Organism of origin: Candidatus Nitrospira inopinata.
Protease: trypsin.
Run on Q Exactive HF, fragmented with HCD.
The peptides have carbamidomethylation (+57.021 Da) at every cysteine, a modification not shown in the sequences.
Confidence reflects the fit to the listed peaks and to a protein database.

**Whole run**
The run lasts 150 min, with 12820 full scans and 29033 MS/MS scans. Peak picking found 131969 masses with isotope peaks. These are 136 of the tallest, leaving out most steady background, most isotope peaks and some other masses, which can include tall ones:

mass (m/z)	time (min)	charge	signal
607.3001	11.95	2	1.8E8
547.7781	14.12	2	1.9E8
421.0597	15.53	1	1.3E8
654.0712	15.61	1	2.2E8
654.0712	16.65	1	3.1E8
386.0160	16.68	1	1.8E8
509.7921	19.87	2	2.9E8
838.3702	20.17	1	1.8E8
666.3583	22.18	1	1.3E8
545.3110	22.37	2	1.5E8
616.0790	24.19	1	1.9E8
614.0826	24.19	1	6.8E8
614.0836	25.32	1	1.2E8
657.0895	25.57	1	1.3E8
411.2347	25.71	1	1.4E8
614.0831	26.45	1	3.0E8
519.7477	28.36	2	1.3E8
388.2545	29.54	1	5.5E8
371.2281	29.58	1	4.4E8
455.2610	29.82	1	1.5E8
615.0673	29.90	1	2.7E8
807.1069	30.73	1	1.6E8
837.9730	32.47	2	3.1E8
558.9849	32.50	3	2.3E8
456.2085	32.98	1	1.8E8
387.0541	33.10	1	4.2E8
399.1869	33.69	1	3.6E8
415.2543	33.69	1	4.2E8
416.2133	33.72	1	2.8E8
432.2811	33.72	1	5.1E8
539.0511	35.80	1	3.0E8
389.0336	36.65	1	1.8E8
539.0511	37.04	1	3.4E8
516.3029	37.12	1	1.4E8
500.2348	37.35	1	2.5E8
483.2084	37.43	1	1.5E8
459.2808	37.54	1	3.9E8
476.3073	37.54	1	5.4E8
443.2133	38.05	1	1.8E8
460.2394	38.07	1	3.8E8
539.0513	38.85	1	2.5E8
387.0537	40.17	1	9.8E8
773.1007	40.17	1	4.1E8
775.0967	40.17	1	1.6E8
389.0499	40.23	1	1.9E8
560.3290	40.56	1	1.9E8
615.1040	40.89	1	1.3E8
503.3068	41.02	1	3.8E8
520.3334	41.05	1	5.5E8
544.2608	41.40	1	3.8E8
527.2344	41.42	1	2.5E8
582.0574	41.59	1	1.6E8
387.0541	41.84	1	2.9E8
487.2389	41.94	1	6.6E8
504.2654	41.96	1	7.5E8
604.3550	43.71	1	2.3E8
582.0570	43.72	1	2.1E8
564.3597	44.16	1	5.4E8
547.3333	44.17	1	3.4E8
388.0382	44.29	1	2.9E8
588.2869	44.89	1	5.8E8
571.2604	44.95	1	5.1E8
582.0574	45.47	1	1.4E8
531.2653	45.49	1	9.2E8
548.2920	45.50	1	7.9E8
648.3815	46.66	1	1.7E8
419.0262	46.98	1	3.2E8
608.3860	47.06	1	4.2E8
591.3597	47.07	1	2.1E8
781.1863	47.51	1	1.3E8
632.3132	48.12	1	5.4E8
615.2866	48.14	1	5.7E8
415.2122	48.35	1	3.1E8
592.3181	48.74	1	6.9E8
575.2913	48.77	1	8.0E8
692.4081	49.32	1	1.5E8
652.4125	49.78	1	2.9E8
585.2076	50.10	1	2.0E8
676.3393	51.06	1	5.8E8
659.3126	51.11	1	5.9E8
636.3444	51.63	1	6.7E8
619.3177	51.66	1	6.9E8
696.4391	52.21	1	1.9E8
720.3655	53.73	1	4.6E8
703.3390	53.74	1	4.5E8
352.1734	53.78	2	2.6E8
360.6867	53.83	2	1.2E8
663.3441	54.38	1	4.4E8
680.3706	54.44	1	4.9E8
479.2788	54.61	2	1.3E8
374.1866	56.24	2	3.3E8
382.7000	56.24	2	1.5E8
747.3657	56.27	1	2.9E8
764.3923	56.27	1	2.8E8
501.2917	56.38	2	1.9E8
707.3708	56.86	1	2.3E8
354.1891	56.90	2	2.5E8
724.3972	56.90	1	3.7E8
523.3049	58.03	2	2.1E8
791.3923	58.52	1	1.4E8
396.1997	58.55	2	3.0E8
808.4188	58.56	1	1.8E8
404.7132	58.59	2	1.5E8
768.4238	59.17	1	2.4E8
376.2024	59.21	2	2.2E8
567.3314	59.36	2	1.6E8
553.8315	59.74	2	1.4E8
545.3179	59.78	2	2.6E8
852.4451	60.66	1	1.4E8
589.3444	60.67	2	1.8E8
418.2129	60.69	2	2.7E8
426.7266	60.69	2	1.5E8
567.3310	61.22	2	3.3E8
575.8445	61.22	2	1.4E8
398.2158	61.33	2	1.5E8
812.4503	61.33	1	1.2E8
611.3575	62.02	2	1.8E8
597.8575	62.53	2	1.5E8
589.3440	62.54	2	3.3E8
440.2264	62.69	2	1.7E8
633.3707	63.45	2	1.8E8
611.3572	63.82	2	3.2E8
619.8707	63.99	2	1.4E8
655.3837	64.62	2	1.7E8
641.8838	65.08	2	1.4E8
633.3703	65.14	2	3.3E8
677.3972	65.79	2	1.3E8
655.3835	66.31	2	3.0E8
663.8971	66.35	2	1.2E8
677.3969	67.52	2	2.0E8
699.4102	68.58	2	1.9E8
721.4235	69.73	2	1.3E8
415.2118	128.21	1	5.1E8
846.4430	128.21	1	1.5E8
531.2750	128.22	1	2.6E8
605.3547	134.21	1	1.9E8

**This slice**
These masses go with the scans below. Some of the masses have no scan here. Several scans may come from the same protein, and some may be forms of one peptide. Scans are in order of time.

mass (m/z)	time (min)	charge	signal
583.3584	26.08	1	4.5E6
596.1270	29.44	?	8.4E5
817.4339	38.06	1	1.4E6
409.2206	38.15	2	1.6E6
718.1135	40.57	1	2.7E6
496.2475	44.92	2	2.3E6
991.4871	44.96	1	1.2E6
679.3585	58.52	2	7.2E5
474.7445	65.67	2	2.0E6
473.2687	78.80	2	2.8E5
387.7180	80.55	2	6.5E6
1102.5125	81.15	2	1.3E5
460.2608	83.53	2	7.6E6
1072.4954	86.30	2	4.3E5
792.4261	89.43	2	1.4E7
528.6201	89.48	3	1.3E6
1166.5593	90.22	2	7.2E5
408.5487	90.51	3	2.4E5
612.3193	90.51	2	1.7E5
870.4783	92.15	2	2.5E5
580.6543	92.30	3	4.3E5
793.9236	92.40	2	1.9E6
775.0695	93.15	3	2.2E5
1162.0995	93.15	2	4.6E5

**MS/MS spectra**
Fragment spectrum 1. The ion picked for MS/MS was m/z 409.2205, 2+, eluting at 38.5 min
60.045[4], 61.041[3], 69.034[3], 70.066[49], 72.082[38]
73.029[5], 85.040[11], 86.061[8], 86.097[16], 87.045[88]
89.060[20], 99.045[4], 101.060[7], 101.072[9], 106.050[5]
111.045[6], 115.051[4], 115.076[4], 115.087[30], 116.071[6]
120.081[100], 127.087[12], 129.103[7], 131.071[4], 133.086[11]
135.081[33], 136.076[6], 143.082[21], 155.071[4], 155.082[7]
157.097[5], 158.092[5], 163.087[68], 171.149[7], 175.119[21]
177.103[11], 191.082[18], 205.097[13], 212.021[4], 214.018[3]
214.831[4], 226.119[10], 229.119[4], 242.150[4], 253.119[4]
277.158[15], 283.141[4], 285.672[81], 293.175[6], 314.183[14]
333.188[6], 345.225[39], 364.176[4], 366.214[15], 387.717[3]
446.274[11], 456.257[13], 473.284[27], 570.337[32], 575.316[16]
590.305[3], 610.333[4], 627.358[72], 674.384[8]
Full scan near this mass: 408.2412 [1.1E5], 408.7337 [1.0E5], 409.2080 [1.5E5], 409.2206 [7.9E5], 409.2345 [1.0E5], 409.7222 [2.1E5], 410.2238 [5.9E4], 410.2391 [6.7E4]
Proposed peptide: [+43.0058]-FGPQGIR
Probability correct: 90%
Protein: Putative agmatinase 2 (speB, A0A0S4KUT0, Candidatus Nitrospira)
Peak assignments:
60.045[4] ?, 61.041[3] ?, 69.034[3] ?, 70.066[49] Imm-P, 72.082[38] ?
73.029[5] ?, 85.040[11] ?, 86.061[8] ?, 86.097[16] Imm-L/I, 87.045[88] ?
89.060[20] ?, 99.045[4] ?, 101.060[7] ?, 101.072[9] Imm-Q, 106.050[5] ?
111.045[6] ?, 115.051[4] ?, 115.076[4] ?, 115.087[30] ?, 116.071[6] ?
120.081[100] Imm-F, 127.087[12] GP-CO internal, 129.103[7] ?, 131.071[4] ?, 133.086[11] ?
135.081[33] ?, 136.076[6] ?, 143.082[21] ?, 155.071[4] ?, 155.082[7] GP internal
157.097[5] ?, 158.092[5] y1-NH3, 163.087[68] a1, 171.149[7] ?, 175.119[21] y1
177.103[11] ?, 191.082[18] b1, 205.097[13] ?, 212.021[4] ?, 214.018[3] ?
214.831[4] ?, 226.119[10] PQ internal, 229.119[4] ?, 242.150[4] ?, 253.119[4] ?
277.158[15] y5-NH3^2+, 283.141[4] GPQ internal, 285.672[81] y5^2+, 293.175[6] ?, 314.183[14] y6^2+
333.188[6] ?, 345.225[39] y3, 364.176[4] ?, 366.214[15] ?, 387.717[3] ?
446.274[11] ?, 456.257[13] y4-NH3, 473.284[27] y4, 570.337[32] y5, 575.316[16] ?
590.305[3] ?, 610.333[4] y6-NH3, 627.358[72] y6, 674.384[8] ?

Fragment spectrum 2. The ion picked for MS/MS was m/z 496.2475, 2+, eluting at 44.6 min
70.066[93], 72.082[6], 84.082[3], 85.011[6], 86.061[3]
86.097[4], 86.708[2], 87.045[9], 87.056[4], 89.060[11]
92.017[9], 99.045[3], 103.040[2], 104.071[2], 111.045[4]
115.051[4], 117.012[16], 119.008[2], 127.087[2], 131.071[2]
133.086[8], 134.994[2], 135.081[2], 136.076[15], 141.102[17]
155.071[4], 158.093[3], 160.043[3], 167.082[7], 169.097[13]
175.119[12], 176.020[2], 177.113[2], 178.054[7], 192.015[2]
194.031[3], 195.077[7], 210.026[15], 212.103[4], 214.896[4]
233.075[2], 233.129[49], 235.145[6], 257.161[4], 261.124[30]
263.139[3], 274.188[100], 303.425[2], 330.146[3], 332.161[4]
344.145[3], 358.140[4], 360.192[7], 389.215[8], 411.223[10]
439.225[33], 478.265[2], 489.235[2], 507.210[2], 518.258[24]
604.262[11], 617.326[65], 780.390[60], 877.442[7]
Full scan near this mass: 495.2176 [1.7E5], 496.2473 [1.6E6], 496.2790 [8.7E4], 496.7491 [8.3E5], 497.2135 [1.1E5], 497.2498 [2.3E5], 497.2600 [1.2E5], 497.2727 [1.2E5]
Proposed peptide: [+43.0058]-APYVEDVR
Probability correct: 85%
Protein: Putative agmatinase 2 (speB, A0A0S4KUT0, Candidatus Nitrospira)
Peak assignments:
70.066[93] Imm-P, 72.082[6] Imm-V, 84.082[3] ?, 85.011[6] ?, 86.061[3] ?
86.097[4] ?, 86.708[2] ?, 87.045[9] ?, 87.056[4] a1, 89.060[11] ?
92.017[9] ?, 99.045[3] ?, 103.040[2] ?, 104.071[2] ?, 111.045[4] ?
115.051[4] b1, 117.012[16] ?, 119.008[2] ?, 127.087[2] ?, 131.071[2] ?
133.086[8] ?, 134.994[2] ?, 135.081[2] ?, 136.076[15] Imm-Y, 141.102[17] ?
155.071[4] ?, 158.093[3] y1-NH3, 160.043[3] ?, 167.082[7] ?, 169.097[13] ?
175.119[12] y1, 176.020[2] ?, 177.113[2] ?, 178.054[7] ?, 192.015[2] ?
194.031[3] ?, 195.077[7] ?, 210.026[15] ?, 212.103[4] b2, 214.896[4] ?
233.075[2] ?, 233.129[49] PY-CO internal, 235.145[6] YV-CO internal, 257.161[4] y2-NH3, 261.124[30] PY internal
263.139[3] YV internal, 274.188[100] y2, 303.425[2] ?, 330.146[3] ?, 332.161[4] ?
344.145[3] VED internal, 358.140[4] ?, 360.192[7] PYV internal, 389.215[8] y3, 411.223[10] ?
439.225[33] y7^2+, 478.265[2] ?, 489.235[2] PYVE internal, 507.210[2] YVED internal, 518.258[24] y4
604.262[11] PYVED internal, 617.326[65] y5, 780.390[60] y6, 877.442[7] y7

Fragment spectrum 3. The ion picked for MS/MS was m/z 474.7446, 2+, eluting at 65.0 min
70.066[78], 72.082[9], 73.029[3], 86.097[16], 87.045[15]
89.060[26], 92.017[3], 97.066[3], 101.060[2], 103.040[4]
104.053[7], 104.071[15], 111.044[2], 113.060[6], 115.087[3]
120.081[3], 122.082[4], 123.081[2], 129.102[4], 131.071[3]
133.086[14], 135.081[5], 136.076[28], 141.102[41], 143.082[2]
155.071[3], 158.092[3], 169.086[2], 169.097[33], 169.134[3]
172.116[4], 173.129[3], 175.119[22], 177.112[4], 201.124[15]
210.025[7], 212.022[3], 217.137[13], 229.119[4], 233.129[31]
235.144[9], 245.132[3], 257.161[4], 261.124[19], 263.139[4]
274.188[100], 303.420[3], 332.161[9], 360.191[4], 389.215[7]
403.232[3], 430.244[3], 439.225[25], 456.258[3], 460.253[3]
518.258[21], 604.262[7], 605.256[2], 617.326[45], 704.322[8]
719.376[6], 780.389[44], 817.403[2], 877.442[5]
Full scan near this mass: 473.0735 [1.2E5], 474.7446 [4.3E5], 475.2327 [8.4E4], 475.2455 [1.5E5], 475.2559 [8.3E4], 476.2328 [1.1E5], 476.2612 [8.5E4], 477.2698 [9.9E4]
Relative to scan 2, this peptide measures about 43.01 Da lighter. Shared peaks include that scan's y1, y2, y3, y4, y5, y6, y7 and y7^2+. Moved by the same mass: that scan's b2 to 169.097.
Proposed peptide: APYVEDVR
Probability correct: 99%
Protein: Putative agmatinase 2 (speB, A0A0S4KUT0, Candidatus Nitrospira)
Peak assignments:
70.066[78] Imm-P, 72.082[9] Imm-V, 73.029[3] ?, 86.097[16] ?, 87.045[15] ?
89.060[26] ?, 92.017[3] ?, 97.066[3] ?, 101.060[2] ?, 103.040[4] ?
104.053[7] ?, 104.071[15] ?, 111.044[2] ?, 113.060[6] ?, 115.087[3] ?
120.081[3] ?, 122.082[4] ?, 123.081[2] ?, 129.102[4] ?, 131.071[3] ?
133.086[14] ?, 135.081[5] ?, 136.076[28] Imm-Y, 141.102[41] a2, 143.082[2] ?
155.071[3] ?, 158.092[3] y1-NH3, 169.086[2] ?, 169.097[33] b2, 169.134[3] ?
172.116[4] ?, 173.129[3] ?, 175.119[22] y1, 177.112[4] ?, 201.124[15] VE-CO internal
210.025[7] ?, 212.022[3] ?, 217.137[13] ?, 229.119[4] VE internal, 233.129[31] PY-CO internal
235.144[9] YV-CO internal, 245.132[3] ?, 257.161[4] y2-NH3, 261.124[19] PY internal, 263.139[4] YV internal
274.188[100] y2, 303.420[3] ?, 332.161[9] b3, 360.191[4] PYV internal, 389.215[7] y3
403.232[3] ?, 430.244[3] ?, 439.225[25] y7^2+, 456.258[3] ?, 460.253[3] ?
518.258[21] y4, 604.262[7] PYVED internal, 605.256[2] ?, 617.326[45] y5, 704.322[8] ?
719.376[6] ?, 780.389[44] y6, 817.403[2] ?, 877.442[5] y7

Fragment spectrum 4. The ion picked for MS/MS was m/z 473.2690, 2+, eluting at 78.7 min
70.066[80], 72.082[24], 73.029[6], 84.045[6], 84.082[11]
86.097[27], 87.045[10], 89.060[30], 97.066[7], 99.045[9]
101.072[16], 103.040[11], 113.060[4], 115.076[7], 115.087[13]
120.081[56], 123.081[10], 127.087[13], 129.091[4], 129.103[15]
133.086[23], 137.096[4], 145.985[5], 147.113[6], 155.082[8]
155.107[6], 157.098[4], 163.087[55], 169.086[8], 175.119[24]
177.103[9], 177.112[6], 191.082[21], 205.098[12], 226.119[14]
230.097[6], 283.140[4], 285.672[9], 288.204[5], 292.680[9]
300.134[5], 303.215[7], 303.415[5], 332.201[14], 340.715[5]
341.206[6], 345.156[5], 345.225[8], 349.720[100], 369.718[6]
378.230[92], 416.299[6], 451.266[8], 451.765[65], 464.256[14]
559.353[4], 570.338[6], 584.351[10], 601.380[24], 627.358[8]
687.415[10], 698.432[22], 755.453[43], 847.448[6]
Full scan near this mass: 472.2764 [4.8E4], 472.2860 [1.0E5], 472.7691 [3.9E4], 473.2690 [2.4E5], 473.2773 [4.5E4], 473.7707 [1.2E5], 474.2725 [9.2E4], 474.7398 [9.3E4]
Against scan 1, the neutral mass is about 128.10 Da heavier. The peaks in common include that scan's b1. Moved by the same mass, divided by the ion's charge: that scan's y1 to 303.215 (y2 here), y4 to 601.380 (y5 here), y5 to 698.432 (y6 here), y5^2+ to 349.720 (y6^2+ here), y6 to 755.453 (y7 here).
Proposed peptide: [+43.0058]-FGPQGIRK
Probability correct: 90%
Protein: Putative agmatinase 2 (speB, A0A0S4KUT0, Candidatus Nitrospira)
Peak assignments:
70.066[80] Imm-P, 72.082[24] ?, 73.029[6] ?, 84.045[6] Imm-Q-NH3, 84.082[11] Imm-K-NH3
86.097[27] Imm-L/I, 87.045[10] ?, 89.060[30] ?, 97.066[7] ?, 99.045[9] ?
101.072[16] Imm-Q, 103.040[11] ?, 113.060[4] ?, 115.076[7] ?, 115.087[13] ?
120.081[56] Imm-F, 123.081[10] ?, 127.087[13] GP-CO internal, 129.091[4] ?, 129.103[15] y1-H2O
133.086[23] ?, 137.096[4] ?, 145.985[5] ?, 147.113[6] y1, 155.082[8] GP internal
155.107[6] ?, 157.098[4] ?, 163.087[55] a1, 169.086[8] ?, 175.119[24] ?
177.103[9] ?, 177.112[6] ?, 191.082[21] b1, 205.098[12] ?, 226.119[14] PQ internal
230.097[6] ?, 283.140[4] GPQ internal, 285.672[9] ?, 288.204[5] ?, 292.680[9] y5-NH3^2+
300.134[5] ?, 303.215[7] y2, 303.415[5] ?, 332.201[14] ?, 340.715[5] ?
341.206[6] y6-NH3^2+, 345.156[5] b3, 345.225[8] ?, 349.720[100] y6^2+, 369.718[6] y7-NH3^2+
378.230[92] y7^2+, 416.299[6] y3, 451.266[8] ?, 451.765[65] ?, 464.256[14] ?
559.353[4] ?, 570.338[6] ?, 584.351[10] y5-NH3, 601.380[24] y5, 627.358[8] ?
687.415[10] ?, 698.432[22] y6, 755.453[43] y7, 847.448[6] ?

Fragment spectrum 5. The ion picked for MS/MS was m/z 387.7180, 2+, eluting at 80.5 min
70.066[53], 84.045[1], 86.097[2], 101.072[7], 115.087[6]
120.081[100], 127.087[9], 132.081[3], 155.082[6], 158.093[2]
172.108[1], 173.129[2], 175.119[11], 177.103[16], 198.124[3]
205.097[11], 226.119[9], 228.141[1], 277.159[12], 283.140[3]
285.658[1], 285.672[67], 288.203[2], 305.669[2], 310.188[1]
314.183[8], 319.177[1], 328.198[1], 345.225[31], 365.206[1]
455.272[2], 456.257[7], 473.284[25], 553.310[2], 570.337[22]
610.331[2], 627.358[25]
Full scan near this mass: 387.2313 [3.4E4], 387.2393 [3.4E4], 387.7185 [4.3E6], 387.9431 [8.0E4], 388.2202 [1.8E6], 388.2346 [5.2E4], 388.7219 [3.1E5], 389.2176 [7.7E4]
Against scan 1, the neutral mass is about 43.00 Da lighter. The peaks in common include scan 1's y1, y3, y4, y5, y5^2+, y6 and y6^2+.
Proposed peptide: FGPQGIR
Probability correct: 99%
Protein: Putative agmatinase 2 (speB, A0A0S4KUT0, Candidatus Nitrospira)
Peak assignments:
70.066[53] Imm-P, 84.045[1] Imm-Q-NH3, 86.097[2] Imm-L/I, 101.072[7] Imm-Q, 115.087[6] ?
120.081[100] Imm-F, 127.087[9] GP-CO internal, 132.081[3] ?, 155.082[6] GP internal, 158.093[2] y1-NH3
172.108[1] ?, 173.129[2] ?, 175.119[11] y1, 177.103[16] a2, 198.124[3] PQ-CO internal
205.097[11] b2, 226.119[9] PQ internal, 228.141[1] ?, 277.159[12] y5-NH3^2+, 283.140[3] GPQ internal
285.658[1] ?, 285.672[67] y5^2+, 288.203[2] y2, 305.669[2] y6-NH3^2+, 310.188[1] ?
314.183[8] y6^2+, 319.177[1] ?, 328.198[1] y3-NH3, 345.225[31] y3, 365.206[1] ?
455.272[2] y4-H2O, 456.257[7] y4-NH3, 473.284[25] y4, 553.310[2] y5-NH3, 570.337[22] y5
610.331[2] y6-NH3, 627.358[25] y6

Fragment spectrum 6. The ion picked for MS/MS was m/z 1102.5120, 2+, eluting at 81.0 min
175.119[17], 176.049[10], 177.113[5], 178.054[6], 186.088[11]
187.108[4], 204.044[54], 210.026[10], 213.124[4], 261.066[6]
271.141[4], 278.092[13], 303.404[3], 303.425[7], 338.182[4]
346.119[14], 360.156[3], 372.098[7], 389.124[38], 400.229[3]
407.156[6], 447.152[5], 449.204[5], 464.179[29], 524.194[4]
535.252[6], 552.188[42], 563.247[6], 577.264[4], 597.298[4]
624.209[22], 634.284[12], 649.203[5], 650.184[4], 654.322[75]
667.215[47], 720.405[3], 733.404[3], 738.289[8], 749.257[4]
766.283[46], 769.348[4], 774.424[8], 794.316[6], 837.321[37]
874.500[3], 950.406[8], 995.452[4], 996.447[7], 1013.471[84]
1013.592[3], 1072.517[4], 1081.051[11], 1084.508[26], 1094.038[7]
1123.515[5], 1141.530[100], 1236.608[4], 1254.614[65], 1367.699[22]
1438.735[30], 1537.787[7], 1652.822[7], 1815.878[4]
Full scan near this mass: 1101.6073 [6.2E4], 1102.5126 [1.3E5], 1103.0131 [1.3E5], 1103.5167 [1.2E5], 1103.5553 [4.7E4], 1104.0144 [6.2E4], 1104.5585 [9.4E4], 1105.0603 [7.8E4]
Proposed peptide: [+43.0058]-CGQYDVAILGAPFDGGTTYR
Probability correct: 90%
Protein: Putative agmatinase 2 (speB, A0A0S4KUT0, Candidatus Nitrospira)
Peak assignments:
175.119[17] y1, 176.049[10] a1, 177.113[5] ?, 178.054[6] ?, 186.088[11] GQ internal
187.108[4] ?, 204.044[54] b1, 210.026[10] ?, 213.124[4] ?, 261.066[6] b2
271.141[4] ?, 278.092[13] ?, 303.404[3] ?, 303.425[7] ?, 338.182[4] y2
346.119[14] ?, 360.156[3] PFD internal, 372.098[7] b3-NH3, 389.124[38] b3, 400.229[3] ?
407.156[6] QYD internal, 447.152[5] ?, 449.204[5] YDVA internal, 464.179[29] GQYD internal, 524.194[4] a4
535.252[6] ?, 552.188[42] b4, 563.247[6] ?, 577.264[4] ?, 597.298[4] y5
624.209[22] ?, 634.284[12] ?, 649.203[5] b5-H2O, 650.184[4] b5-NH3, 654.322[75] y6
667.215[47] b5, 720.405[3] ?, 733.404[3] ?, 738.289[8] a6, 749.257[4] b6-NH3
766.283[46] b6, 769.348[4] y7, 774.424[8] ?, 794.316[6] ?, 837.321[37] b7
874.500[3] ?, 950.406[8] b8, 995.452[4] y9-H2O, 996.447[7] y9-NH3, 1013.471[84] y9
1013.592[3] ?, 1072.517[4] ?, 1081.051[11] ?, 1084.508[26] y10, 1094.038[7] ?
1123.515[5] y11-H2O, 1141.530[100] y11, 1236.608[4] y12-H2O, 1254.614[65] y12, 1367.699[22] y13
1438.735[30] y14, 1537.787[7] ?, 1652.822[7] y16, 1815.878[4] ?

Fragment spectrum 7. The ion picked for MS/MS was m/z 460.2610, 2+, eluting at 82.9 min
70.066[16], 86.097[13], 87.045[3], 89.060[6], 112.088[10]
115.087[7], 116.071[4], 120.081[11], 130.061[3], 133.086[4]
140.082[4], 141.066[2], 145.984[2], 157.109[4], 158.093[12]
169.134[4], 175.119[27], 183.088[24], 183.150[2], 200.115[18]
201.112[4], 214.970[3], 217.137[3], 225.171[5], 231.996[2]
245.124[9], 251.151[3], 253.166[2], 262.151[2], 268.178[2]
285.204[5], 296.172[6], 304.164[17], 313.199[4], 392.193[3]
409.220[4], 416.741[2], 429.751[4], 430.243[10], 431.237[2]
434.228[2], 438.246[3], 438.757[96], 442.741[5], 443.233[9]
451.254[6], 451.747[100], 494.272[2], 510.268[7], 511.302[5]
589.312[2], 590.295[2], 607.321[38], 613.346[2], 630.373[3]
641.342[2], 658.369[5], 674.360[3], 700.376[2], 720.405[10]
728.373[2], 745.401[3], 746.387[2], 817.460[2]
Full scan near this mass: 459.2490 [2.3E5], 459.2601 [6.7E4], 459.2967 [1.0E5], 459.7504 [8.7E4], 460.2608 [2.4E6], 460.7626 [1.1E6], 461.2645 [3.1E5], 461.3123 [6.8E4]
Proposed peptide: [+43.0058]-RIPTFSR
Probability correct: 90%
Protein: Putative agmatinase 2 (speB, A0A0S4KUT0, Candidatus Nitrospira)
Peak assignments:
70.066[16] Imm-P, 86.097[13] Imm-L/I, 87.045[3] ?, 89.060[6] ?, 112.088[10] Imm-R-NH3
115.087[7] ?, 116.071[4] ?, 120.081[11] Imm-F, 130.061[3] ?, 133.086[4] ?
140.082[4] ?, 141.066[2] ?, 145.984[2] ?, 157.109[4] y1-H2O, 158.093[12] y1-NH3
169.134[4] ?, 175.119[27] y1, 183.088[24] ?, 183.150[2] ?, 200.115[18] b1
201.112[4] ?, 214.970[3] ?, 217.137[3] ?, 225.171[5] ?, 231.996[2] ?
245.124[9] y2-NH3, 251.151[3] ?, 253.166[2] ?, 262.151[2] y2, 268.178[2] ?
285.204[5] a2, 296.172[6] b2-NH3, 304.164[17] y5^2+, 313.199[4] b2, 392.193[3] y3-NH3
409.220[4] y3, 416.741[2] ?, 429.751[4] ?, 430.243[10] ?, 431.237[2] ?
434.228[2] ?, 438.246[3] ?, 438.757[96] ?, 442.741[5] ?, 443.233[9] ?
451.254[6] p-H2O^2+, 451.747[100] p-NH3^2+, 494.272[2] b4-NH3, 510.268[7] y4, 511.302[5] b4
589.312[2] y5-H2O, 590.295[2] y5-NH3, 607.321[38] y5, 613.346[2] ?, 630.373[3] a5
641.342[2] b5-NH3, 658.369[5] b5, 674.360[3] ?, 700.376[2] ?, 720.405[10] y6
728.373[2] b6-NH3, 745.401[3] b6, 746.387[2] ?, 817.460[2] ?

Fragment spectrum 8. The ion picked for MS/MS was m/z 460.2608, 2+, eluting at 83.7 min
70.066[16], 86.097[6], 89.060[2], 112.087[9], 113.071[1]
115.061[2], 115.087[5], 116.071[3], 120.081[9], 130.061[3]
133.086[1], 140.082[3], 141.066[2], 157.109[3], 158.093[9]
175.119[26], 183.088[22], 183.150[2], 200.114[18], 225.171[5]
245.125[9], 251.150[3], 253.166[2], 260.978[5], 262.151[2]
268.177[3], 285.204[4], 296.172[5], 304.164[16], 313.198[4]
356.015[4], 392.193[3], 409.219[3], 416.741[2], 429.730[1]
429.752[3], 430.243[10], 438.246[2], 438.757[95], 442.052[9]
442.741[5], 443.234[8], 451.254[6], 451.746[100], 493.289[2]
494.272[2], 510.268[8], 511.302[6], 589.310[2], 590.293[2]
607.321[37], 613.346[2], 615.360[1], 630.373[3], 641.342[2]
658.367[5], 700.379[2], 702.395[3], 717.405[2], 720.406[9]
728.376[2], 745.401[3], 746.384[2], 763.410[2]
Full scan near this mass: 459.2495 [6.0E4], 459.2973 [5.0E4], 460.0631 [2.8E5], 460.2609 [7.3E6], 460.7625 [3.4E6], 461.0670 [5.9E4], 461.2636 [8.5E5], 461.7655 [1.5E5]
The same precursor as scan 7. Recurring here: that scan's b6, y1, y2, y3, y4, y5, y5^2+ and y6.
Proposed peptide: [+43.0058]-RIPTFSR
Probability correct: 90%
Protein: Putative agmatinase 2 (speB, A0A0S4KUT0, Candidatus Nitrospira)
Peak assignments:
70.066[16] Imm-P, 86.097[6] Imm-L/I, 89.060[2] ?, 112.087[9] Imm-R-NH3, 113.071[1] ?
115.061[2] ?, 115.087[5] ?, 116.071[3] ?, 120.081[9] Imm-F, 130.061[3] ?
133.086[1] ?, 140.082[3] ?, 141.066[2] ?, 157.109[3] y1-H2O, 158.093[9] y1-NH3
175.119[26] y1, 183.088[22] ?, 183.150[2] ?, 200.114[18] b1, 225.171[5] ?
245.125[9] y2-NH3, 251.150[3] ?, 253.166[2] ?, 260.978[5] ?, 262.151[2] y2
268.177[3] ?, 285.204[4] a2, 296.172[5] b2-NH3, 304.164[16] y5^2+, 313.198[4] b2
356.015[4] ?, 392.193[3] y3-NH3, 409.219[3] y3, 416.741[2] ?, 429.730[1] ?
429.752[3] ?, 430.243[10] ?, 438.246[2] ?, 438.757[95] ?, 442.052[9] ?
442.741[5] ?, 443.234[8] ?, 451.254[6] p-H2O^2+, 451.746[100] p-NH3^2+, 493.289[2] b4-H2O
494.272[2] b4-NH3, 510.268[8] y4, 511.302[6] b4, 589.310[2] y5-H2O, 590.293[2] y5-NH3
607.321[37] y5, 613.346[2] ?, 615.360[1] ?, 630.373[3] a5, 641.342[2] b5-NH3
658.367[5] b5, 700.379[2] ?, 702.395[3] y6-H2O, 717.405[2] a6, 720.406[9] y6
728.376[2] b6-NH3, 745.401[3] b6, 746.384[2] ?, 763.410[2] ?

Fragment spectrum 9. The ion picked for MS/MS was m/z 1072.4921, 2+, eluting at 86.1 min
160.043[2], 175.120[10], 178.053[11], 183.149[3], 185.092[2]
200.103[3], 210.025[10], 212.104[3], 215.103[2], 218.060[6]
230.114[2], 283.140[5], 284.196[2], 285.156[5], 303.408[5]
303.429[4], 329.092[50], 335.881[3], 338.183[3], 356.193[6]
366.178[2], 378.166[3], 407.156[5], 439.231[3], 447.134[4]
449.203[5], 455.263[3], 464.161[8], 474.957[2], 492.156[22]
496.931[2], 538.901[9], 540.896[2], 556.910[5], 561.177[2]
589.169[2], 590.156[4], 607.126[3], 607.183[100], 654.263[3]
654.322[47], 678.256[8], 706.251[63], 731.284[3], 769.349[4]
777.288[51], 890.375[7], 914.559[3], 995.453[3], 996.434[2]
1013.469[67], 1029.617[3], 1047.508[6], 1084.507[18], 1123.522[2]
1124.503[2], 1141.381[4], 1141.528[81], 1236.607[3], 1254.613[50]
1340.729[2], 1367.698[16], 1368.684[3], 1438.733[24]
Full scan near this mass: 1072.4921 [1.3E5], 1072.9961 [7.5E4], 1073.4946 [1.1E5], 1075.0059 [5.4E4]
Against scan 6, the neutral mass is about 60.04 Da lighter. Shared peaks include that scan's y6, y7, y9, y10, y11, y12, y13 and y14. Shifted by that mass: scan 6's b3 to 329.092, b4 to 492.156, b5 to 607.183, b6 to 706.251, b7 to 777.288.
Proposed peptide: CGQ[-17.0265]YDVAILGAPFDGGTTYR
Probability correct: 75%
Protein: Putative agmatinase 2 (speB, A0A0S4KUT0, Candidatus Nitrospira), if the peptide is right
Peak assignments:
160.043[2] ?, 175.120[10] y1, 178.053[11] ?, 183.149[3] ?, 185.092[2] ?
200.103[3] ?, 210.025[10] ?, 212.104[3] ?, 215.103[2] DV internal, 218.060[6] b2
230.114[2] ?, 283.140[5] ?, 284.196[2] VAI internal, 285.156[5] ?, 303.408[5] ?
303.429[4] ?, 329.092[50] b3, 335.881[3] ?, 338.183[3] y2, 356.193[6] ?
366.178[2] ?, 378.166[3] YDV internal, 407.156[5] ?, 439.231[3] y3, 447.134[4] ?
449.203[5] YDVA internal, 455.263[3] ?, 464.161[8] a4, 474.957[2] ?, 492.156[22] b4
496.931[2] ?, 538.901[9] ?, 540.896[2] ?, 556.910[5] ?, 561.177[2] ?
589.169[2] b5-H2O, 590.156[4] b5-NH3, 607.126[3] ?, 607.183[100] b5, 654.263[3] ?
654.322[47] y6, 678.256[8] a6, 706.251[63] b6, 731.284[3] ?, 769.349[4] y7
777.288[51] b7, 890.375[7] b8, 914.559[3] ?, 995.453[3] y9-H2O, 996.434[2] ?
1013.469[67] y9, 1029.617[3] ?, 1047.508[6] ?, 1084.507[18] y10, 1123.522[2] y11-H2O
1124.503[2] y11-NH3, 1141.381[4] ?, 1141.528[81] y11, 1236.607[3] y12-H2O, 1254.613[50] y12
1340.729[2] ?, 1367.698[16] y13, 1368.684[3] ?, 1438.733[24] y14

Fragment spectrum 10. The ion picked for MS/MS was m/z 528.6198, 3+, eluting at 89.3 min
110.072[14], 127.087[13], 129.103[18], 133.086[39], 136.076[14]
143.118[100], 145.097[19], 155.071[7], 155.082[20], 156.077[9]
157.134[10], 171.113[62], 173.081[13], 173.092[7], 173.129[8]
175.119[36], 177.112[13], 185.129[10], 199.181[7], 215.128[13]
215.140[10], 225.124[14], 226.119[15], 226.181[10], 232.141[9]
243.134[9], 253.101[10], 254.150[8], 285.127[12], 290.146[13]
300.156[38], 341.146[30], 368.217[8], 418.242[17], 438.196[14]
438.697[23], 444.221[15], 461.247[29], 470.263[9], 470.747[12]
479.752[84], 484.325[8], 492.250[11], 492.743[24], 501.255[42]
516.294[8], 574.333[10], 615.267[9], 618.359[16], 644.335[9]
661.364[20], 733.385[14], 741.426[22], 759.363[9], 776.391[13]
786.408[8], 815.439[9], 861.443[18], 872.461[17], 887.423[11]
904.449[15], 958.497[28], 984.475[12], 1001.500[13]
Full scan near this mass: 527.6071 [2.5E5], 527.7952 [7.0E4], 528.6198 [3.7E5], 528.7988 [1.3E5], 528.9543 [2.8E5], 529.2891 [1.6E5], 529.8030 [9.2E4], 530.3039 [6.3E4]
Proposed peptide: GLELGLPGADSIK[+43.0058]DR
Probability correct: 90%
Protein: Putative agmatinase 2 (speB, A0A0S4KUT0, Candidatus Nitrospira)
Peak assignments:
110.072[14] ?, 127.087[13] PG-CO internal, 129.103[18] ?, 133.086[39] ?, 136.076[14] ?
143.118[100] a2, 145.097[19] ?, 155.071[7] ?, 155.082[20] PG internal, 156.077[9] ?
157.134[10] ?, 171.113[62] b2, 173.081[13] ?, 173.092[7] ?, 173.129[8] ?
175.119[36] y1, 177.112[13] ?, 185.129[10] ?, 199.181[7] ?, 215.128[13] ?
215.140[10] LE-CO internal, 225.124[14] LE-H2O internal, 226.119[15] PGA internal, 226.181[10] ?, 232.141[9] ?
243.134[9] LE internal, 253.101[10] ?, 254.150[8] ?, 285.127[12] ?, 290.146[13] y2
300.156[38] b3, 341.146[30] PGAD internal, 368.217[8] ?, 418.242[17] ?, 438.196[14] ?
438.697[23] ?, 444.221[15] y3-NH3, 461.247[29] y3, 470.263[9] b5, 470.747[12] ?
479.752[84] ?, 484.325[8] ?, 492.250[11] y9-H2O^2+, 492.743[24] y9-NH3^2+, 501.255[42] y9^2+
516.294[8] ?, 574.333[10] y4, 615.267[9] ?, 618.359[16] ?, 644.335[9] y5-NH3
661.364[20] y5, 733.385[14] ?, 741.426[22] ?, 759.363[9] y6-NH3, 776.391[13] y6
786.408[8] ?, 815.439[9] ?, 861.443[18] ?, 872.461[17] ?, 887.423[11] y8-NH3
904.449[15] y8, 958.497[28] ?, 984.475[12] y9-NH3, 1001.500[13] y9

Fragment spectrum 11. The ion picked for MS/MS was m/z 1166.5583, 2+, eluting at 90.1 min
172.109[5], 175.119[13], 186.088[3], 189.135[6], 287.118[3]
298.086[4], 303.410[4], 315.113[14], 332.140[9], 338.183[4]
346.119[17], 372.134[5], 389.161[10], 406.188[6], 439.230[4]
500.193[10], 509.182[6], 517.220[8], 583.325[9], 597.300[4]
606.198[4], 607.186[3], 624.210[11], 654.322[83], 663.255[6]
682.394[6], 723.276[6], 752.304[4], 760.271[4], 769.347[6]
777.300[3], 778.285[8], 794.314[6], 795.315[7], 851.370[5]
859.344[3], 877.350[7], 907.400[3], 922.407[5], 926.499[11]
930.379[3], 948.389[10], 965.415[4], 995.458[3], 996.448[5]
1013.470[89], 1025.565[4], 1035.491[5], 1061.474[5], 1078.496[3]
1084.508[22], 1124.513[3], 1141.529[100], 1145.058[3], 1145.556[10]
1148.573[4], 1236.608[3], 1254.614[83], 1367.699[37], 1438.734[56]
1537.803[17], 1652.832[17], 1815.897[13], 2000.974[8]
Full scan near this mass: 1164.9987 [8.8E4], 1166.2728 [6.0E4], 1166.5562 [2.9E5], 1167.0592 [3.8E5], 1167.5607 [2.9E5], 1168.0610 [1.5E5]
Relative to scan 6, the neutral mass is about 128.09 Da heavier. Recurring here: that scan's y7, y9, y10, y11, y12, y13, y14 and y16. Shifted by that mass: scan 6's b1 to 332.140 (b2 here), b2 to 389.161 (b3 here), b3 to 517.220 (b4 here), b5 to 795.315 (b6 here), b7 to 965.415 (b8 here).
Proposed peptide: [+43.0058]-KCGQYDVAILGAPFDGGTTYR
Probability correct: 70%
Alternatives: K[+43.0058]CGQYDVAILGAPFDGGTTYR, 20%
Positional isomers that this scan does not fully resolve.
Protein: Putative agmatinase 2 (speB, A0A0S4KUT0, Candidatus Nitrospira)
Peak assignments for the first candidate:
172.109[5] b1, 175.119[13] y1, 186.088[3] GQ internal, 189.135[6] ?, 287.118[3] ?
298.086[4] ?, 303.410[4] ?, 315.113[14] b2-NH3, 332.140[9] b2, 338.183[4] y2
346.119[17] CGQ internal, 372.134[5] b3-NH3, 389.161[10] b3, 406.188[6] ?, 439.230[4] y3
500.193[10] b4-NH3, 509.182[6] CGQY internal, 517.220[8] b4, 583.325[9] ?, 597.300[4] y5
606.198[4] ?, 607.186[3] ?, 624.210[11] ?, 654.322[83] y6, 663.255[6] b5-NH3
682.394[6] ?, 723.276[6] ?, 752.304[4] ?, 760.271[4] ?, 769.347[6] y7
777.300[3] b6-H2O, 778.285[8] b6-NH3, 794.314[6] ?, 795.315[7] b6, 851.370[5] ?
859.344[3] ?, 877.350[7] b7-NH3, 907.400[3] ?, 922.407[5] ?, 926.499[11] ?
930.379[3] ?, 948.389[10] b8-NH3, 965.415[4] b8, 995.458[3] y9-H2O, 996.448[5] y9-NH3
1013.470[89] y9, 1025.565[4] ?, 1035.491[5] ?, 1061.474[5] b9-NH3, 1078.496[3] b9
1084.508[22] y10, 1124.513[3] y11-NH3, 1141.529[100] y11, 1145.058[3] ?, 1145.556[10] ?
1148.573[4] ?, 1236.608[3] y12-H2O, 1254.614[83] y12, 1367.699[37] y13, 1438.734[56] y14
1537.803[17] y15, 1652.832[17] y16, 1815.897[13] y17, 2000.974[8] y19

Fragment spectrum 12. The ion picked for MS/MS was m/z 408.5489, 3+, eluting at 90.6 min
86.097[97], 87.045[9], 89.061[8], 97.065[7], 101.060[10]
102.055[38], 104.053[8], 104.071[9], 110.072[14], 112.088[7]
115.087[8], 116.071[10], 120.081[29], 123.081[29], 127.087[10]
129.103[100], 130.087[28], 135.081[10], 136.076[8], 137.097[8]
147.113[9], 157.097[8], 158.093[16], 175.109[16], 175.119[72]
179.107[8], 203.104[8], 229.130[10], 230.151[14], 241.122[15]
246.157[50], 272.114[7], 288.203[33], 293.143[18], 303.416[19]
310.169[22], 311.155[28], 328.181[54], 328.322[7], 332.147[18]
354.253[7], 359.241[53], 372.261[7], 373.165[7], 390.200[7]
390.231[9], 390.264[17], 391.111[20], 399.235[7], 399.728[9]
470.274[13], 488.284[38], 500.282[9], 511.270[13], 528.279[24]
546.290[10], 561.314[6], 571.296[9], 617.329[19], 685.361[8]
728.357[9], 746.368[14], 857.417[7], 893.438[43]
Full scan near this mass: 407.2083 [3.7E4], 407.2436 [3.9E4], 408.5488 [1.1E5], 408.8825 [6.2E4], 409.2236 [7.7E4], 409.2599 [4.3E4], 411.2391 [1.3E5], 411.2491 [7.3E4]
Proposed peptide: TTKFEEEIAR
Probability correct: 99%
Protein: Putative agmatinase 2 (speB, A0A0S4KUT0, Candidatus Nitrospira)
Peak assignments:
86.097[97] Imm-L/I, 87.045[9] ?, 89.061[8] ?, 97.065[7] ?, 101.060[10] ?
102.055[38] Imm-E, 104.053[8] ?, 104.071[9] ?, 110.072[14] ?, 112.088[7] Imm-R-NH3
115.087[8] ?, 116.071[10] ?, 120.081[29] Imm-F, 123.081[29] ?, 127.087[10] ?
129.103[100] ?, 130.087[28] ?, 135.081[10] ?, 136.076[8] ?, 137.097[8] ?
147.113[9] ?, 157.097[8] b3-H2O^2+, 158.093[16] y1-NH3, 175.109[16] a2, 175.119[72] y1
179.107[8] ?, 203.104[8] b2, 229.130[10] y2-NH3, 230.151[14] TK internal, 241.122[15] ?
246.157[50] y2, 272.114[7] ?, 288.203[33] ?, 293.143[18] ?, 303.416[19] ?
310.169[22] ?, 311.155[28] ?, 328.181[54] ?, 328.322[7] ?, 332.147[18] ?
354.253[7] ?, 359.241[53] y3, 372.261[7] ?, 373.165[7] ?, 390.200[7] ?
390.231[9] ?, 390.264[17] ?, 391.111[20] ?, 399.235[7] ?, 399.728[9] ?
470.274[13] y4-H2O, 488.284[38] y4, 500.282[9] ?, 511.270[13] y8^2+, 528.279[24] ?
546.290[10] ?, 561.314[6] ?, 571.296[9] ?, 617.329[19] y5, 685.361[8] ?
728.357[9] y6-H2O, 746.368[14] y6, 857.417[7] ?, 893.438[43] y7

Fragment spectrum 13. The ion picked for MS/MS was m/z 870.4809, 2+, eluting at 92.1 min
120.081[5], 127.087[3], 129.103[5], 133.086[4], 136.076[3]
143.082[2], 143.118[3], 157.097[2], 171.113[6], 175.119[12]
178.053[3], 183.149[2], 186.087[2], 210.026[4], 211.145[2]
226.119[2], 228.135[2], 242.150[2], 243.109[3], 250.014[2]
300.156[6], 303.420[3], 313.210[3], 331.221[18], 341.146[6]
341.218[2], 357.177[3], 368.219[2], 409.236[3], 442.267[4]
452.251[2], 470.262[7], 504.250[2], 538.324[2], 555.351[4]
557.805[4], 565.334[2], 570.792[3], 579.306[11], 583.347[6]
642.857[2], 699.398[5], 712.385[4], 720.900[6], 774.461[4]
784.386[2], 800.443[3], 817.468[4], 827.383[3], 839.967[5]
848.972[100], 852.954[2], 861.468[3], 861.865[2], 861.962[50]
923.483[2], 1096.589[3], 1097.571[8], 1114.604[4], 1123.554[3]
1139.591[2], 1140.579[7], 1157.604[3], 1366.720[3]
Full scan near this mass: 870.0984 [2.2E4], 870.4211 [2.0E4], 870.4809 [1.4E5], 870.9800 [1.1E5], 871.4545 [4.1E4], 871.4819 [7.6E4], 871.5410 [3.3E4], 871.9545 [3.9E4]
Proposed peptide: GLELGLPGADSIK[+43.0058]DRR
Probability correct: 40%
Protein: Putative agmatinase 2 (speB, A0A0S4KUT0, Candidatus Nitrospira), if the peptide is right
Peak assignments:
120.081[5] ?, 127.087[3] ?, 129.103[5] ?, 133.086[4] ?, 136.076[3] ?
143.082[2] ?, 143.118[3] a2, 157.097[2] ?, 171.113[6] b2, 175.119[12] y1
178.053[3] ?, 183.149[2] LP-CO internal, 186.087[2] ?, 210.026[4] ?, 211.145[2] LP internal
226.119[2] PGA internal, 228.135[2] ?, 242.150[2] ?, 243.109[3] ?, 250.014[2] ?
300.156[6] b3, 303.420[3] ?, 313.210[3] y2-H2O, 331.221[18] y2, 341.146[6] PGAD internal
341.218[2] ?, 357.177[3] ?, 368.219[2] ?, 409.236[3] ?, 442.267[4] a5
452.251[2] b5-H2O, 470.262[7] b5, 504.250[2] ?, 538.324[2] ?, 555.351[4] a6
557.805[4] ?, 565.334[2] b6-H2O, 570.792[3] y10-NH3^2+, 579.306[11] y10^2+, 583.347[6] b6
642.857[2] ?, 699.398[5] ?, 712.385[4] y13-NH3^2+, 720.900[6] y13^2+, 774.461[4] ?
784.386[2] ?, 800.443[3] y6-NH3, 817.468[4] y6, 827.383[3] ?, 839.967[5] ?
848.972[100] ?, 852.954[2] ?, 861.468[3] p-H2O^2+, 861.865[2] ?, 861.962[50] p-NH3^2+
923.483[2] b10, 1096.589[3] ?, 1097.571[8] ?, 1114.604[4] ?, 1123.554[3] ?
1139.591[2] y10-H2O, 1140.579[7] y10-NH3, 1157.604[3] y10, 1366.720[3] ?

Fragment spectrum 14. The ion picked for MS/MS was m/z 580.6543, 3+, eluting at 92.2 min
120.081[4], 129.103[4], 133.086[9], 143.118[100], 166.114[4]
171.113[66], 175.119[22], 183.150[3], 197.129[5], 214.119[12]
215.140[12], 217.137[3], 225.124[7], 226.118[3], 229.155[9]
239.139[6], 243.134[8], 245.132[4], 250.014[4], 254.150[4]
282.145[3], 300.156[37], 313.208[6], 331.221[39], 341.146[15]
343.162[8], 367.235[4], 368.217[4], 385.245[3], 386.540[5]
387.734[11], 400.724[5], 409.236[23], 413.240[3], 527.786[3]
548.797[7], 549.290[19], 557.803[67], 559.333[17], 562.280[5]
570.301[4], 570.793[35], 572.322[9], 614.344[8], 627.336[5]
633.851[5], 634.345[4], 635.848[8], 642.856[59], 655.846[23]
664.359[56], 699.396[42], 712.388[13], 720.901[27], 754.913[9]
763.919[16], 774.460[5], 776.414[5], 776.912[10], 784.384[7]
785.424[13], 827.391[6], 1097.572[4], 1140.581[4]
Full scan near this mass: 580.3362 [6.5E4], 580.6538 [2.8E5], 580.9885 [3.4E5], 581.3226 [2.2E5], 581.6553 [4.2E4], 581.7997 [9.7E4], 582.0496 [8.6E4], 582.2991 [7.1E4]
Proposed peptide: unknown

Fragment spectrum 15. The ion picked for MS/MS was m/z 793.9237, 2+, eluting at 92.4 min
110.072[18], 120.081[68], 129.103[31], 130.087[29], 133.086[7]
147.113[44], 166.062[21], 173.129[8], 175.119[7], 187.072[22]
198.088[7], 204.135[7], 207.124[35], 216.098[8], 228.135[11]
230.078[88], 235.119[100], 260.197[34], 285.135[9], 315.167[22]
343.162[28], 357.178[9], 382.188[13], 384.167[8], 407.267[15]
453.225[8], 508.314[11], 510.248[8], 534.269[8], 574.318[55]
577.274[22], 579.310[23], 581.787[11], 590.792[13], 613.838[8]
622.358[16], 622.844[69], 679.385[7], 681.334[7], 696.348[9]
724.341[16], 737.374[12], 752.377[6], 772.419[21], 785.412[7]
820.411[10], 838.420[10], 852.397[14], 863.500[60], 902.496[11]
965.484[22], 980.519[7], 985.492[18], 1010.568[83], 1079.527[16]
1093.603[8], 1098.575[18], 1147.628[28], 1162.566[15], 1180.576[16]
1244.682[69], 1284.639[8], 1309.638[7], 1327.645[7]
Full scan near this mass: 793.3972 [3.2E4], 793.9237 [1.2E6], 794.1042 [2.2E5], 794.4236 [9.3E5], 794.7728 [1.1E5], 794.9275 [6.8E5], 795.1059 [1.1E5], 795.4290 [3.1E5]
Proposed peptide: [+43.0058]-GELPHFAGINTFIK
Probability correct: 70%
Protein: Putative agmatinase 2 (speB, A0A0S4KUT0, Candidatus Nitrospira), if the peptide is right
Peak assignments:
110.072[18] Imm-H, 120.081[68] Imm-F, 129.103[31] y1-H2O, 130.087[29] y1-NH3, 133.086[7] ?
147.113[44] y1, 166.062[21] ?, 173.129[8] ?, 175.119[7] ?, 187.072[22] ?
198.088[7] NT-H2O internal, 204.135[7] ?, 207.124[35] PH-CO internal, 216.098[8] NT internal, 228.135[11] IN internal
230.078[88] b2, 235.119[100] PH internal, 260.197[34] y2, 285.135[9] HF internal, 315.167[22] a3
343.162[28] b3, 357.178[9] ?, 382.188[13] PHF internal, 384.167[8] ?, 407.267[15] y3
453.225[8] PHFA internal, 508.314[11] y4, 510.248[8] PHFAG internal, 534.269[8] ?, 574.318[55] y10^2+
577.274[22] b5, 579.310[23] ?, 581.787[11] b11-H2O^2+, 590.792[13] b11^2+, 613.838[8] y11-H2O^2+
622.358[16] y5, 622.844[69] y11^2+, 679.385[7] y12^2+, 681.334[7] ?, 696.348[9] a6
724.341[16] b6, 737.374[12] ?, 752.377[6] ?, 772.419[21] ?, 785.412[7] p-NH3^2+
820.411[10] ?, 838.420[10] ?, 852.397[14] b8, 863.500[60] y8, 902.496[11] ?
965.484[22] b9, 980.519[7] ?, 985.492[18] ?, 1010.568[83] y9, 1079.527[16] b10
1093.603[8] ?, 1098.575[18] ?, 1147.628[28] y10, 1162.566[15] b11-H2O, 1180.576[16] b11
1244.682[69] y11, 1284.639[8] ?, 1309.638[7] b12-H2O, 1327.645[7] b12

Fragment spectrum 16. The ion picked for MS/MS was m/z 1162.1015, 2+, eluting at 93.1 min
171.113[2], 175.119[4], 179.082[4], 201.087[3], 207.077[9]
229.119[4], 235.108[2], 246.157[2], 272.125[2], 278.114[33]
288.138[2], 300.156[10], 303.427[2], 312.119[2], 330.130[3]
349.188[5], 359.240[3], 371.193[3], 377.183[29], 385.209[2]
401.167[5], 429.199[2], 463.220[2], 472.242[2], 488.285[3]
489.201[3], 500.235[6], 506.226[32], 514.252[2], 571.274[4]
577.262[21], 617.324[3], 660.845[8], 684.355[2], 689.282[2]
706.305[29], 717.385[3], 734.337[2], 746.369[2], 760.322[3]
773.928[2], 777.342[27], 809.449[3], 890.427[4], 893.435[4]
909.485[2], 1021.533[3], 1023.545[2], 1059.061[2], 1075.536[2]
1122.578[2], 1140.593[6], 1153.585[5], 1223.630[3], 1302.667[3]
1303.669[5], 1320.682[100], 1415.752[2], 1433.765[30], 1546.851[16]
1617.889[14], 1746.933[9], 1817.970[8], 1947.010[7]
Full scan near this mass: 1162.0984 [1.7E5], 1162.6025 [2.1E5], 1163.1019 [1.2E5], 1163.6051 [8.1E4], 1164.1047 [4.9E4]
Against scan 12, the neutral mass is about 1099.56 Da heavier. Recurring here: that scan's y1, y2, y3, y4, y5, y6 and y7. Moved by the same mass: that scan's b2 to 1302.667 (b12 here).
Proposed peptide: [+43.0058]-YAVEAEALLPTTKFEEEIAR
Probability correct: 85%
Protein: Putative agmatinase 2 (speB, A0A0S4KUT0, Candidatus Nitrospira)
Peak assignments:
171.113[2] AV internal, 175.119[4] y1, 179.082[4] a1, 201.087[3] EA internal, 207.077[9] b1
229.119[4] VE internal, 235.108[2] ?, 246.157[2] y2, 272.125[2] AEA internal, 278.114[33] b2
288.138[2] ?, 300.156[10] AVE internal, 303.427[2] ?, 312.119[2] EAE-H2O internal, 330.130[3] EAE internal
349.188[5] a3, 359.240[3] y3, 371.193[3] AVEA internal, 377.183[29] b3, 385.209[2] AEAL internal
401.167[5] EAEA internal, 429.199[2] VEAE internal, 463.220[2] ?, 472.242[2] ?, 488.285[3] y4
489.201[3] ?, 500.235[6] ?, 506.226[32] b4, 514.252[2] ?, 571.274[4] ?
577.262[21] b5, 617.324[3] y5, 660.845[8] y11^2+, 684.355[2] ?, 689.282[2] ?
706.305[29] b6, 717.385[3] y12^2+, 734.337[2] ?, 746.369[2] y6, 760.322[3] ?
773.928[2] y13^2+, 777.342[27] b7, 809.449[3] y14^2+, 890.427[4] b8, 893.435[4] y7
909.485[2] y16^2+, 1021.533[3] y8, 1023.545[2] y18^2+, 1059.061[2] y19^2+, 1075.536[2] ?
1122.578[2] y9, 1140.593[6] ?, 1153.585[5] p-NH3^2+, 1223.630[3] y10, 1302.667[3] b12
1303.669[5] b12 M+1, 1320.682[100] y11, 1415.752[2] y12-H2O, 1433.765[30] y12, 1546.851[16] y13
1617.889[14] y14, 1746.933[9] y15, 1817.970[8] y16, 1947.010[7] y17

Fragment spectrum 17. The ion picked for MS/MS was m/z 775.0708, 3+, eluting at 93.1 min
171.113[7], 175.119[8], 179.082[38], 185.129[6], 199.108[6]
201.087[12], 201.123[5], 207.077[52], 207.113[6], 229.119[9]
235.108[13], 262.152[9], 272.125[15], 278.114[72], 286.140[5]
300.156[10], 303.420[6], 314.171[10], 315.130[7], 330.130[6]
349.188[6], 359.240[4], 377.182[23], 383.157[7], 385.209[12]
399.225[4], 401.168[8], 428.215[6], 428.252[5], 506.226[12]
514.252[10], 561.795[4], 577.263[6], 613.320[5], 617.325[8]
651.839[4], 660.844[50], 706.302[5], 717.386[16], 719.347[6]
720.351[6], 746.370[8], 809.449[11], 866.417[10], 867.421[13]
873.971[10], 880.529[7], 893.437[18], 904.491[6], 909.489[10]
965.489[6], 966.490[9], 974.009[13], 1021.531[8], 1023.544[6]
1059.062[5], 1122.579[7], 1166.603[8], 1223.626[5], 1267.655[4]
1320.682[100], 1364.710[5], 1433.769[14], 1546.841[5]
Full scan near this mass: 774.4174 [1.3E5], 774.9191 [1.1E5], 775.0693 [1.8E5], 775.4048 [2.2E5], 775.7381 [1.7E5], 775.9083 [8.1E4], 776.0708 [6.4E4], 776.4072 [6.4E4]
The same neutral mass as scan 16, in a different charge state and at about the same time. Shared peaks include that scan's y11^2+, y12, y12^2+, y13, y14^2+, y16^2+, y18^2+ and y19^2+.
Proposed peptide: [+43.0058]-YAVEAEALLPTTKFEEEIAR
Probability correct: 90%
Protein: Putative agmatinase 2 (speB, A0A0S4KUT0, Candidatus Nitrospira)
Peak assignments:
171.113[7] AV internal, 175.119[8] y1, 179.082[38] a1, 185.129[6] AL internal, 199.108[6] PT internal
201.087[12] EA internal, 201.123[5] VE-CO internal, 207.077[52] b1, 207.113[6] ?, 229.119[9] VE internal
235.108[13] ?, 262.152[9] ?, 272.125[15] AEA internal, 278.114[72] b2, 286.140[5] ?
300.156[10] AVE internal, 303.420[6] ?, 314.171[10] EAL internal, 315.130[7] ?, 330.130[6] EAE internal
349.188[6] a3, 359.240[4] y3, 377.182[23] b3, 383.157[7] ?, 385.209[12] AEAL internal
399.225[4] ?, 401.168[8] EAEA internal, 428.215[6] ?, 428.252[5] PTTK internal, 506.226[12] b4
514.252[10] ?, 561.795[4] y9^2+, 577.263[6] b5, 613.320[5] ?, 617.325[8] y5
651.839[4] y11-H2O^2+, 660.844[50] y11^2+, 706.302[5] b6, 717.386[16] y12^2+, 719.347[6] ?
720.351[6] ?, 746.370[8] y6, 809.449[11] y14^2+, 866.417[10] ?, 867.421[13] ?
873.971[10] y15^2+, 880.529[7] ?, 893.437[18] y7, 904.491[6] ?, 909.489[10] y16^2+
965.489[6] y17-NH3^2+, 966.490[9] ?, 974.009[13] y17^2+, 1021.531[8] y8, 1023.544[6] y18^2+
1059.062[5] y19^2+, 1122.579[7] y9, 1166.603[8] ?, 1223.626[5] y10, 1267.655[4] ?
1320.682[100] y11, 1364.710[5] ?, 1433.769[14] y12, 1546.841[5] y13

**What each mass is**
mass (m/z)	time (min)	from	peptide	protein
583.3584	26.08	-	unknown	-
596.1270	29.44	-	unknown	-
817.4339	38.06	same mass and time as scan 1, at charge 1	[+43.0058]-FGPQGIR	speB
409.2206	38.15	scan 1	[+43.0058]-FGPQGIR	speB
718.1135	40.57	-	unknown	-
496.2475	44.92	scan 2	[+43.0058]-APYVEDVR	speB
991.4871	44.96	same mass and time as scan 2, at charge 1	[+43.0058]-APYVEDVR	speB
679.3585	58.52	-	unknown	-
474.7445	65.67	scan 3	APYVEDVR	speB
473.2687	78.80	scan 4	[+43.0058]-FGPQGIRK	speB
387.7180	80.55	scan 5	FGPQGIR	speB
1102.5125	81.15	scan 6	[+43.0058]-CGQYDVAILGAPFDGGTTYR	speB
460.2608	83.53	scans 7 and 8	[+43.0058]-RIPTFSR	speB
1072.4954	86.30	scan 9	CGQ[-17.0265]YDVAILGAPFDGGTTYR (uncertain)	speB, if the peptide is right
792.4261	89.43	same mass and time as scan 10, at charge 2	GLELGLPGADSIK[+43.0058]DR	speB
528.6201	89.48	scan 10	GLELGLPGADSIK[+43.0058]DR	speB
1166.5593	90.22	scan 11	[+43.0058]-KCGQYDVAILGAPFDGGTTYR (site uncertain)	speB
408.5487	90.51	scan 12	TTKFEEEIAR	speB
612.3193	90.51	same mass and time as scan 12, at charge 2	TTKFEEEIAR	speB
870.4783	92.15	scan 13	GLELGLPGADSIK[+43.0058]DRR (only a guess)	speB, if the peptide is right
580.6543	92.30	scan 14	unknown	-
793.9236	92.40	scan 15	[+43.0058]-GELPHFAGINTFIK (uncertain)	speB, if the peptide is right
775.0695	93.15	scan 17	[+43.0058]-YAVEAEALLPTTKFEEEIAR	speB
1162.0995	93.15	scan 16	[+43.0058]-YAVEAEALLPTTKFEEEIAR	speB

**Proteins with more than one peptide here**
- Scans 1, 2, 3, 4, 5, 6, 7, 8, 10, 11, 12, 16 and 17: 9 peptides of Putative agmatinase 2 (speB, A0A0S4KUT0, Candidatus Nitrospira). These scans cover residues 23-64, 79-107 and 112-119 of its 382 residues. Scans 9, 13 and 15 may belong here too.